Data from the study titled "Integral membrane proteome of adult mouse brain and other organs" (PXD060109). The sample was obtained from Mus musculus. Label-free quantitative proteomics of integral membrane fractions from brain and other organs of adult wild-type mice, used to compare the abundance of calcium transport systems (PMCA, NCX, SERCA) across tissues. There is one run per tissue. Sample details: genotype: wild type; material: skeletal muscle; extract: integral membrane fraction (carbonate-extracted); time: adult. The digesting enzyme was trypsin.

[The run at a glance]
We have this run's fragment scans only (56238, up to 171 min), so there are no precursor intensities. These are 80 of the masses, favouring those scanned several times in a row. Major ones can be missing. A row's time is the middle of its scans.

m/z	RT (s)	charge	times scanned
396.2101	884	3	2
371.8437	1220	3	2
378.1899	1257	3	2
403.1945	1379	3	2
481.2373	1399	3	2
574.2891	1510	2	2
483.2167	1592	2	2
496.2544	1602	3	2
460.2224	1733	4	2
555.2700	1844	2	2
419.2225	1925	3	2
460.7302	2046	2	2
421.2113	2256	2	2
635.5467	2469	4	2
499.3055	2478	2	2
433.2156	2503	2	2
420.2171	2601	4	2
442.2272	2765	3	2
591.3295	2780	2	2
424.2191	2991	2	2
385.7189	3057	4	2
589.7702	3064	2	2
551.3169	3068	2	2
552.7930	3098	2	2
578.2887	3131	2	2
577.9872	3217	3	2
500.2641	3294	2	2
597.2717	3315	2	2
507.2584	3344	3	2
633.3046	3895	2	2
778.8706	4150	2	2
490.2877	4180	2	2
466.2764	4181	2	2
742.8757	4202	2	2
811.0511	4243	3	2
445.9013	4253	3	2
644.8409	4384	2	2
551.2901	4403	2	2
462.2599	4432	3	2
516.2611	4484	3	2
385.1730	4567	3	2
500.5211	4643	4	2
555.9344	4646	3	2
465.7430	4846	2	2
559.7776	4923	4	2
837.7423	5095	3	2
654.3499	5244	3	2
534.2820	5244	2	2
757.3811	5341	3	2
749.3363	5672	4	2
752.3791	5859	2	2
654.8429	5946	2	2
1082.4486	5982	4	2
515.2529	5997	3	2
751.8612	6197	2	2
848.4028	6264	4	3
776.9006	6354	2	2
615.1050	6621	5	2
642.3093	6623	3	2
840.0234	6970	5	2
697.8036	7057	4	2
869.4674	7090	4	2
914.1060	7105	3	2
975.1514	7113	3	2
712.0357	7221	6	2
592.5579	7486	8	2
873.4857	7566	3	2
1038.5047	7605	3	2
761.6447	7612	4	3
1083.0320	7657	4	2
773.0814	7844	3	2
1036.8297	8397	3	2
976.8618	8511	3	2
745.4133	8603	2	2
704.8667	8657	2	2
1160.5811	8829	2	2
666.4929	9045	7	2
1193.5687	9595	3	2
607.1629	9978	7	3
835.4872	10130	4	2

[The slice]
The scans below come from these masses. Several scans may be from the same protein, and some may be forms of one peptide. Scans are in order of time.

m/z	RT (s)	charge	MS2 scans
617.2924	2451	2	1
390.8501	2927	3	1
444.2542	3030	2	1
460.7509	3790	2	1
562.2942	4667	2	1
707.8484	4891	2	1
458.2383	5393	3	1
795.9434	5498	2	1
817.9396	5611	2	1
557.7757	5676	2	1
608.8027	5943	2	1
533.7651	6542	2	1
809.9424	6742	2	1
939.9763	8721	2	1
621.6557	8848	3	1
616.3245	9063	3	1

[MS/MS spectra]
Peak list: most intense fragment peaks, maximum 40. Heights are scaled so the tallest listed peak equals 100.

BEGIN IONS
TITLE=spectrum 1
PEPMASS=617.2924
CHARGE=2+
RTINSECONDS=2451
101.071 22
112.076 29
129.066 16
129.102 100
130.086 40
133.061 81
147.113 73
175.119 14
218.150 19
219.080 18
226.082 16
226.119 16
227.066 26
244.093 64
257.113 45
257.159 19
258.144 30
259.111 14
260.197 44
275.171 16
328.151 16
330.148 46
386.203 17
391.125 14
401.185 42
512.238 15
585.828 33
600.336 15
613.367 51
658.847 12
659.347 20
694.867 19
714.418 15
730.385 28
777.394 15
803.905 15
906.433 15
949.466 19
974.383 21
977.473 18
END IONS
Candidate: (fo)-EVAENC(cam)KDIK (prob. 85%); or anything else (prob. 15%)
Protein: Isocitrate dehydrogenase [NAD] subunit alpha, mitochondrial (Idh3a, Q9D6R2)
Fragment matches:
  147.113 y1
  260.197 y2
  777.394 y6
  906.433 y7
  977.473 y8
  257.113 b2
  328.151 b3
  974.383 b8
  129.102 y1-H2O
  130.086 y1-NH3

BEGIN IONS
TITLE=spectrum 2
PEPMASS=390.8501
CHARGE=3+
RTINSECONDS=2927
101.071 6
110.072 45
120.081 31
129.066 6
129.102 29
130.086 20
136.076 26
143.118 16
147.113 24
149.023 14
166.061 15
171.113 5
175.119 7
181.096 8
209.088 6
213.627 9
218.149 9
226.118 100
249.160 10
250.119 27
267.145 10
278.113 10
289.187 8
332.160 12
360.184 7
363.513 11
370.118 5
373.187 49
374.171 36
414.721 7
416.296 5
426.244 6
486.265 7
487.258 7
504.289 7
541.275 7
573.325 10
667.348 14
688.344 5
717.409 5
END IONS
Candidate: (fo)-HM(ox)GLFDHAAK (prob. 90%)
Protein: Isocitrate dehydrogenase [NAD] subunit alpha, mitochondrial (Idh3a, Q9D6R2)
Fragment matches:
  147.113 y1
  218.149 y2
  289.187 y3
  426.244 y4
  213.627 y4^2+
  541.275 y5
  688.344 y6
  166.061 b1
  370.118 b3
  129.102 y1-H2O
  130.086 y1-NH3
  110.072 immonium H
  120.081 immonium F

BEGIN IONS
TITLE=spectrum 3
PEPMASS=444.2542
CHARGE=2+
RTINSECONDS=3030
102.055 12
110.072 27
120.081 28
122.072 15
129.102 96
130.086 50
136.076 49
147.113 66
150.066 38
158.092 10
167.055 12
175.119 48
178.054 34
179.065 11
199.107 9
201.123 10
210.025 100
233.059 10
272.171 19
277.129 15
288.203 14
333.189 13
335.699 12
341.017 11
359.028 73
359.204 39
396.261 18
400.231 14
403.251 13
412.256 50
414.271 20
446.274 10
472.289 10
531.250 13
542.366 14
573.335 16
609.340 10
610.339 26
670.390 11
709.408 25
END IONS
Candidate: (fo)-M(ox)GLKGPLK (prob. 80%); or anything else (prob. 20%)
Protein: Isocitrate dehydrogenase [NAD] subunit alpha, mitochondrial (Idh3a, Q9D6R2), if the peptide is right
Fragment matches:
  147.113 y1
  414.271 y4
  542.366 y5
  233.059 b2
  129.102 y1-H2O
  130.086 y1-NH3
  396.261 y4-H2O
  412.256 prec-CH4SO^2+

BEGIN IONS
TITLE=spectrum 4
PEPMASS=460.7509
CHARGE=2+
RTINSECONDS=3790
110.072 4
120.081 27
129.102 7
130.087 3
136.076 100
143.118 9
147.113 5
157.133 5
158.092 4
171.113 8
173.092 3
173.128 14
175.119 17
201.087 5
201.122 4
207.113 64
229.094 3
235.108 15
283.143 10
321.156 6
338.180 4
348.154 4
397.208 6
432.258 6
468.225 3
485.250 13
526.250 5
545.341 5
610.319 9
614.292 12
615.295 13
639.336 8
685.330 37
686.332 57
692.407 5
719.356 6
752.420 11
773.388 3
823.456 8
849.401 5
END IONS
Candidate: NNFITGVR (prob. 90%)
Protein: Proton-coupled zinc antiporter SLC30A9, mitochondrial (Slc30a9, Q5IRJ6)
Fragment matches:
  175.119 y1
  432.258 y4
  545.341 y5
  692.407 y6
  229.094 b2
  158.092 y1-NH3
  120.081 immonium F

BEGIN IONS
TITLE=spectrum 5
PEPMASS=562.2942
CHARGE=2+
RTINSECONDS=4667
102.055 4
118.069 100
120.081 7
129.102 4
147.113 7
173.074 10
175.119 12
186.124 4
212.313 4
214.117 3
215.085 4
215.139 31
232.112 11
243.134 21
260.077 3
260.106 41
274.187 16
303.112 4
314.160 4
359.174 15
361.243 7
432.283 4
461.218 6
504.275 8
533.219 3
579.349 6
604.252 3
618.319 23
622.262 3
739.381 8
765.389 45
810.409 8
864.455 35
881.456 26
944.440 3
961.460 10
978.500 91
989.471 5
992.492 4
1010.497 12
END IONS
Candidate: IEAAC(cam)FATIK (prob. 99%)
Protein: Isocitrate dehydrogenase [NAD] subunit alpha, mitochondrial (Idh3a, Q9D6R2)
Fragment matches:
  147.113 y1
  361.243 y3
  432.283 y4
  579.349 y5
  739.381 y6
  810.409 y7
  881.456 y8
  1010.497 y9
  243.134 b2
  129.102 y1-H2O
  992.492 y9-H2O
  215.139 a2
  303.112 int AAC(cam)
  102.055 immonium E
  120.081 immonium F

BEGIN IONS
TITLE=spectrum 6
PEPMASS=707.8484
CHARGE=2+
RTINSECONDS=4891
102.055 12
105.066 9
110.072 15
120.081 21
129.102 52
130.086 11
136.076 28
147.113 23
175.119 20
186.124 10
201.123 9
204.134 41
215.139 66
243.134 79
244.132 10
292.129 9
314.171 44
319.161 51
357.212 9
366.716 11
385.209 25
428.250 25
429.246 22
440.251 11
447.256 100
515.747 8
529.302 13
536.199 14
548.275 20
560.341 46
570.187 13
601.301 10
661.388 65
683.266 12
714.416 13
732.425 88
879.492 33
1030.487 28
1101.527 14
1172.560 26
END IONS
Against scan 5, the neutral mass is about 291.11 Da heavier. Shared peaks include scan 5's b2 and y1. Moved by the same mass: that scan's y6 to 1030.487 (y9 here), y7 to 1101.527 (y10 here), y8 to 1172.560 (y11 here).
Candidate: IEAAC(triox)FATIKDGK (prob. 90%)
Protein: Isocitrate dehydrogenase [NAD] subunit alpha, mitochondrial (Idh3a, Q9D6R2)
Fragment matches:
  147.113 y1
  204.134 y2
  319.161 y3
  447.256 y4
  560.341 y5
  661.388 y6
  732.425 y7
  366.716 y7^2+
  879.492 y8
  440.251 y8^2+
  1030.487 y9
  515.747 y9^2+
  1101.527 y10
  1172.560 y11
  243.134 b2
  314.171 b3
  385.209 b4
  536.199 b5
  683.266 b6
  129.102 y1-H2O
  130.086 y1-NH3
  186.124 y2-H2O
  429.246 y4-H2O
  714.416 y7-H2O
  215.139 a2
  357.212 a4
  102.055 immonium E
  120.081 immonium F

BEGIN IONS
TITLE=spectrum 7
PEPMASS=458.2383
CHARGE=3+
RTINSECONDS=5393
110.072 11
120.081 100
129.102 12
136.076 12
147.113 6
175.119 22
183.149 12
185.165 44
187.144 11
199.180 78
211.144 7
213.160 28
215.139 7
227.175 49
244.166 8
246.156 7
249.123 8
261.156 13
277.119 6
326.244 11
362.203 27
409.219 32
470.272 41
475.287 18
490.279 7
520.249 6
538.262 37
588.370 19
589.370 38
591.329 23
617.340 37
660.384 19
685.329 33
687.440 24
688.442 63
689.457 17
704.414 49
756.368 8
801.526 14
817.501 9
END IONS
Candidate: RIAEFAFEYAR (prob. 99%)
Protein: Isocitrate dehydrogenase [NAD] subunit alpha, mitochondrial (Idh3a, Q9D6R2)
Fragment matches:
  175.119 y1
  246.156 y2
  409.219 y3
  538.262 y4
  685.329 y5
  756.368 y6
  470.272 b4
  617.340 b5
  520.249 y4-H2O
  120.081 immonium F
  136.076 immonium Y
Probable co-eluting peptide: VLLTMIAR/2 at m/z 458.79, with b2 213.160, b3 326.244, y4 490.279, y5 591.329, y6 704.414, y7 817.501

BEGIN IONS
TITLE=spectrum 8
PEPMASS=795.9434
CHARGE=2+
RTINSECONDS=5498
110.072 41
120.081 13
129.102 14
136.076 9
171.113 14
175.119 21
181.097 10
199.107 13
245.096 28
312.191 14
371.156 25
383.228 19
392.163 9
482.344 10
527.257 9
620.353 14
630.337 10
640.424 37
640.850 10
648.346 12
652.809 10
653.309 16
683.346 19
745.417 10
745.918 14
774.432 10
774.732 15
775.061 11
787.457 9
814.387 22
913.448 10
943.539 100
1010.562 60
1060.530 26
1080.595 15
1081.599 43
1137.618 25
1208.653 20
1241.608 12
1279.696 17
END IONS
Candidate: TPIAAGHPSMNLLLR (prob. 99%)
Protein: Isocitrate dehydrogenase [NAD] subunit alpha, mitochondrial (Idh3a, Q9D6R2)
Fragment matches:
  175.119 y1
  943.539 y8
  1080.595 y9
  1137.618 y10
  1208.653 y11
  1279.696 y12
  745.417 y14^2+
  199.107 b2
  312.191 b3
  383.228 b4
  648.346 b7
  181.097 b2-H2O
  630.337 b7-H2O
  171.113 a2
  620.353 a7
  110.072 immonium H
  745.918 y14^2+ M+1

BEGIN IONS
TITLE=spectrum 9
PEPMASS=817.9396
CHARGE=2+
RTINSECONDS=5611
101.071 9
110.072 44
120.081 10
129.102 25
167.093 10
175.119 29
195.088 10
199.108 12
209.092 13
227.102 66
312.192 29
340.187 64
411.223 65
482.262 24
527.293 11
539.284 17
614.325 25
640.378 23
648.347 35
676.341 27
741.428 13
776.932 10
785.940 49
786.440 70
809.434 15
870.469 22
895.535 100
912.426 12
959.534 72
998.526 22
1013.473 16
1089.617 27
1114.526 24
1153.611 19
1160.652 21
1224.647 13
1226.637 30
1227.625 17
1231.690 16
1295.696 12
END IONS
Candidate: (fo)-TPIAAGHPSM(ox)NLLLR (prob. 80%); or (fo)-TPIAAGHP(ox)SMNLLLR (prob. 10%)
Too few site-determining ions to place the modification firmly.
Protein: Isocitrate dehydrogenase [NAD] subunit alpha, mitochondrial (Idh3a, Q9D6R2)
Fragment matches for the leading candidate:
  175.119 y1
  959.534 y8
  1153.611 y10
  1224.647 y11
  1295.696 y12
  648.347 y12^2+
  227.102 b2
  340.187 b3
  411.223 b4
  482.262 b5
  539.284 b6
  676.341 b7
  895.535 y8-CH4SO
  1089.617 y10-CH4SO
  1160.652 y11-CH4SO
  1231.690 y12-CH4SO
  209.092 b2-H2O
  199.108 a2
  312.192 a3
  785.940 prec-CH4SO^2+
  167.093 int GH-CO
  195.088 int GH
  110.072 immonium H
  786.440 prec-CH4SO^2+ M+1

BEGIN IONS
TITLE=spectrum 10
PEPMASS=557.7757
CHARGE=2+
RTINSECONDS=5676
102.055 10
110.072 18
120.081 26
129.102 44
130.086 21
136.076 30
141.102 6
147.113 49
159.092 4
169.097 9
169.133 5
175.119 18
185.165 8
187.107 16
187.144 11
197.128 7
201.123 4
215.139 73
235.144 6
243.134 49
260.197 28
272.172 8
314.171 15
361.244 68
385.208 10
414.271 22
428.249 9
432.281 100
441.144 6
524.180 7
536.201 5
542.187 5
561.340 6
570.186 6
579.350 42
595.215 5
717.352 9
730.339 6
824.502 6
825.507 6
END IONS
Compared with scan 5, the neutral mass is about 9.04 Da lighter. The peaks in common include that scan's b2, y1, y3, y4 and y5. Shifted by that mass: that scan's y6 to 730.339.
Candidate: IEAAC(triox)FATIK (prob. 90%)
Protein: Isocitrate dehydrogenase [NAD] subunit alpha, mitochondrial (Idh3a, Q9D6R2)
Fragment matches:
  147.113 y1
  260.197 y2
  361.244 y3
  432.281 y4
  579.350 y5
  730.339 y6
  243.134 b2
  314.171 b3
  385.208 b4
  536.201 b5
  129.102 y1-H2O
  130.086 y1-NH3
  414.271 y4-H2O
  561.340 y5-H2O
  215.139 a2
  441.144 int AAC(triox)F
  102.055 immonium E
  120.081 immonium F

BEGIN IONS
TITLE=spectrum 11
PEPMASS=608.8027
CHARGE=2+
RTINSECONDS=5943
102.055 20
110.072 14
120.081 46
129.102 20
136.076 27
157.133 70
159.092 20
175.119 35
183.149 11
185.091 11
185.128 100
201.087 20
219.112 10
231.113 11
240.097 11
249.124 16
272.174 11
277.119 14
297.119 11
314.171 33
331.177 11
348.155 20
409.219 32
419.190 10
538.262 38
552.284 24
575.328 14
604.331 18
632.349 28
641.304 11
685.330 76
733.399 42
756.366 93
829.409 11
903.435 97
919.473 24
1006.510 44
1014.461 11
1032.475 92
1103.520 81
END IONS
Relative to scan 7, the neutral mass is about 156.10 Da lighter. The peaks in common include scan 7's y1, y3, y4, y5 and y6. Moved by the same mass: that scan's b4 to 314.171 (b3 here).
Candidate: IAEFAFEYAR (prob. 99%)
Protein: Isocitrate dehydrogenase [NAD] subunit alpha, mitochondrial (Idh3a, Q9D6R2)
Fragment matches:
  175.119 y1
  409.219 y3
  538.262 y4
  685.330 y5
  756.366 y6
  903.435 y7
  1032.475 y8
  1103.520 y9
  185.128 b2
  314.171 b3
  1014.461 y8-H2O
  157.133 a2
  201.087 int AE
  219.112 int FA
  249.124 int EF-CO
  277.119 int EF
  348.155 int AEF
  419.190 int AEFA
  102.055 immonium E
  120.081 immonium F
  136.076 immonium Y

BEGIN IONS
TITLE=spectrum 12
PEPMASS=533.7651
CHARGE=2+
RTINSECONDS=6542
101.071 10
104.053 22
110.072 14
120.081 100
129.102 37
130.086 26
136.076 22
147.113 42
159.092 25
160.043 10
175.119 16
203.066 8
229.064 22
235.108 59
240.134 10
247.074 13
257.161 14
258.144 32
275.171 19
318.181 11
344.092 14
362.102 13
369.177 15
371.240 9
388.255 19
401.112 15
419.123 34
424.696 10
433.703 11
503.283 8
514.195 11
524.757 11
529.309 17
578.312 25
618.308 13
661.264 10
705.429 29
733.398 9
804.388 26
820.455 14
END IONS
Candidate: (fo)-MSDGLFLQK (prob. 85%); or anything else (prob. 15%)
Protein: Isocitrate dehydrogenase [NAD] subunit alpha, mitochondrial (Idh3a, Q9D6R2)
Fragment matches:
  147.113 y1
  275.171 y2
  388.255 y3
  705.429 y6
  820.455 y7
  160.043 b1
  247.074 b2
  362.102 b3
  419.123 b4
  129.102 y1-H2O
  130.086 y1-NH3
  257.161 y2-H2O
  258.144 y2-NH3
  229.064 b2-H2O
  344.092 b3-H2O
  401.112 b4-H2O
  514.195 b5-H2O
  661.264 b6-H2O
  524.757 prec-H2O^2+
  203.066 int SD
  318.181 int GLF
  101.071 immonium Q
  104.053 immonium M
  120.081 immonium F

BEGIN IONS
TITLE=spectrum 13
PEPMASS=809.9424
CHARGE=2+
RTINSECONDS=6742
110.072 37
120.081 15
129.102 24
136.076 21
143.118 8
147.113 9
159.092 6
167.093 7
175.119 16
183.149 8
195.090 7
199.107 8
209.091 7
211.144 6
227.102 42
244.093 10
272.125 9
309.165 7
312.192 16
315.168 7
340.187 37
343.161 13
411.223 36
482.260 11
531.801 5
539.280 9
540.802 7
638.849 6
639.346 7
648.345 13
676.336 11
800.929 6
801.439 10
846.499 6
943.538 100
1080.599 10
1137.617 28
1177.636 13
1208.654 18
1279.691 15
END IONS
Against scan 8, this peptide measures about 28.00 Da heavier. Recurring here: scan 8's y1, y8, y9, y10, y11 and y12. Moved by the same mass: that scan's b2 to 227.102, b3 to 340.187, b4 to 411.223, b7 to 676.336.
Candidate: (fo)-TPIAAGHPSMNLLLR (prob. 85%); or anything else (prob. 15%)
Protein: Isocitrate dehydrogenase [NAD] subunit alpha, mitochondrial (Idh3a, Q9D6R2)
Fragment matches:
  175.119 y1
  943.538 y8
  1080.599 y9
  540.802 y9^2+
  1137.617 y10
  1208.654 y11
  1279.691 y12
  227.102 b2
  340.187 b3
  411.223 b4
  482.260 b5
  539.280 b6
  676.336 b7
  531.801 y9-H2O^2+
  209.091 b2-H2O
  199.107 a2
  312.192 a3
  648.345 a7
  800.929 prec-H2O^2+
  183.149 int PI-CO
  211.144 int PI
  110.072 immonium H

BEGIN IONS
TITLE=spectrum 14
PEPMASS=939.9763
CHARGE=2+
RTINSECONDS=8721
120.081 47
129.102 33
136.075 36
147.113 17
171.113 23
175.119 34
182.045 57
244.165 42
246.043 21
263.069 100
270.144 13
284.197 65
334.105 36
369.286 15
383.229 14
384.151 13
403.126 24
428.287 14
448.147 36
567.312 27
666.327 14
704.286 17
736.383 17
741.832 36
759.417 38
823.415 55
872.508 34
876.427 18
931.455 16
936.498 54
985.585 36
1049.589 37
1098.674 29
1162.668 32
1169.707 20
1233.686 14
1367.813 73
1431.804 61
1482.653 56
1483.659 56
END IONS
Candidate: DM(ox)ANPTALLLSAVM(ox)MLR (prob. 55%); or DM(ox)ANPTALLLSAVMM(ox)LR (prob. 40%)
Too few site-determining ions to place the modification firmly.
Protein: Isocitrate dehydrogenase [NAD] subunit alpha, mitochondrial (Idh3a, Q9D6R2)
Fragment matches for the leading candidate:
  175.119 y1
  736.383 y6
  823.415 y7
  936.498 y8
  1049.589 y9
  1162.668 y10
  1431.804 y13
  263.069 b2
  334.105 b3
  448.147 b4
  759.417 y7-CH4SO
  985.585 y9-CH4SO
  1098.674 y10-CH4SO
  1169.707 y11-CH4SO
  1367.813 y13-CH4SO
  384.151 b4-CH4SO
  931.455 prec-NH3^2+
  270.144 int PTA
  383.229 int PTAL

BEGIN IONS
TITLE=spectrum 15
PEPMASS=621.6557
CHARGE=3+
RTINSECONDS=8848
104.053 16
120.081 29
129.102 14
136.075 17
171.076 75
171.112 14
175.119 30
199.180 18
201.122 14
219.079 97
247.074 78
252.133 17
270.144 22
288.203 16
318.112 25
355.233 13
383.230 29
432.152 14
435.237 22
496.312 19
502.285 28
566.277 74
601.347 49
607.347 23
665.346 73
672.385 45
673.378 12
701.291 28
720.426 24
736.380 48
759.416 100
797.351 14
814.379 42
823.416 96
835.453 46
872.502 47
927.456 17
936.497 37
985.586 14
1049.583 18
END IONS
Candidate: DMANPTALLLSAVMM(ox)LR (prob. 95%)
Protein: Isocitrate dehydrogenase [NAD] subunit alpha, mitochondrial (Idh3a, Q9D6R2)
Fragment matches:
  175.119 y1
  288.203 y2
  435.237 y3
  566.277 y4
  665.346 y5
  736.380 y6
  823.416 y7
  936.497 y8
  1049.583 y9
  247.074 b2
  318.112 b3
  432.152 b4
  701.291 b7
  814.379 b8
  927.456 b9
  601.347 y5-CH4SO
  672.385 y6-CH4SO
  759.416 y7-CH4SO
  872.502 y8-CH4SO
  985.586 y9-CH4SO
  797.351 b8-NH3
  219.079 a2
  171.112 int AV
  201.122 int LS
  252.133 int PTA-H2O
  270.144 int PTA
  383.230 int PTAL
  496.312 int PTALL
  104.053 immonium M

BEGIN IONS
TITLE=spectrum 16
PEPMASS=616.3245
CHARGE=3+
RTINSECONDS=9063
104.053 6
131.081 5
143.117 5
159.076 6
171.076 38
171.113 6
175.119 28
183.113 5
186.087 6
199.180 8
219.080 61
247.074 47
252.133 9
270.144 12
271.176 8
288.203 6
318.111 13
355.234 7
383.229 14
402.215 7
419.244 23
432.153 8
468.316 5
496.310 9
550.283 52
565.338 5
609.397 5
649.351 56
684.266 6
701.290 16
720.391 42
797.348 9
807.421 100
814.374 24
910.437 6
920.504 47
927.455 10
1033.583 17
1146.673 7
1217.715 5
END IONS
Compared with scan 15, this peptide measures about 15.99 Da lighter. The peaks in common include that scan's b2, b3, b4, b7, b8, b9, y1 and y2. Moved by the same mass: that scan's y3 to 419.244, y4 to 550.283, y5 to 649.351, y6 to 720.391, y7 to 807.421.
Candidate: DMANPTALLLSAVMMLR (prob. 99%)
Protein: Isocitrate dehydrogenase [NAD] subunit alpha, mitochondrial (Idh3a, Q9D6R2)
Fragment matches:
  175.119 y1
  288.203 y2
  419.244 y3
  550.283 y4
  649.351 y5
  720.391 y6
  807.421 y7
  920.504 y8
  1033.583 y9
  1146.673 y10
  1217.715 y11
  247.074 b2
  318.111 b3
  432.153 b4
  701.290 b7
  814.374 b8
  927.455 b9
  271.176 y2-NH3
  402.215 y3-NH3
  684.266 b7-NH3
  797.348 b8-NH3
  910.437 b9-NH3
  219.080 a2
  131.081 int SA-CO
  143.117 int AV-CO
  159.076 int SA
  171.113 int AV
  186.087 int AN
  252.133 int PTA-H2O
  270.144 int PTA
  383.229 int PTAL
  496.310 int PTALL
  609.397 int PTALLL
  104.053 immonium M

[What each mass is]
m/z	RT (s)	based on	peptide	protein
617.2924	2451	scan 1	(fo)-EVAENC(cam)KDIK	Idh3a
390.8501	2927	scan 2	(fo)-HM(ox)GLFDHAAK	Idh3a
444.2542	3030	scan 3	(fo)-M(ox)GLKGPLK (uncertain)	Idh3a, if the peptide is right
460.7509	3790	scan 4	NNFITGVR	Slc30a9
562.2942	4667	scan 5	IEAAC(cam)FATIK	Idh3a
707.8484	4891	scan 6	IEAAC(triox)FATIKDGK	Idh3a
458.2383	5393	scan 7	RIAEFAFEYAR	Idh3a
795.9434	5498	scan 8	TPIAAGHPSMNLLLR	Idh3a
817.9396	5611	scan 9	(fo)-TPIAAGHPSM(ox)NLLLR (site uncertain)	Idh3a
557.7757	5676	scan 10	IEAAC(triox)FATIK	Idh3a
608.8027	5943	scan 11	IAEFAFEYAR	Idh3a
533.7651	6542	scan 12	(fo)-MSDGLFLQK	Idh3a
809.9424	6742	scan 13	(fo)-TPIAAGHPSMNLLLR	Idh3a
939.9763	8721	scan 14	DM(ox)ANPTALLLSAVM(ox)MLR (site uncertain)	Idh3a
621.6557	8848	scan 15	DMANPTALLLSAVMM(ox)LR	Idh3a
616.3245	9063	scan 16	DMANPTALLLSAVMMLR	Idh3a

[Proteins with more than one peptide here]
- Scans 1, 2, 5, 6, 7, 8, 9, 10, 11, 12, 13, 14, 15 and 16: 9 peptides of Isocitrate dehydrogenase [NAD] subunit alpha, mitochondrial (Idh3a, Q9D6R2). These scans cover residues 101-115, 178-188, 206-214, 217-226 and 300-339 of its 366 residues. Scan 3 may belong here too.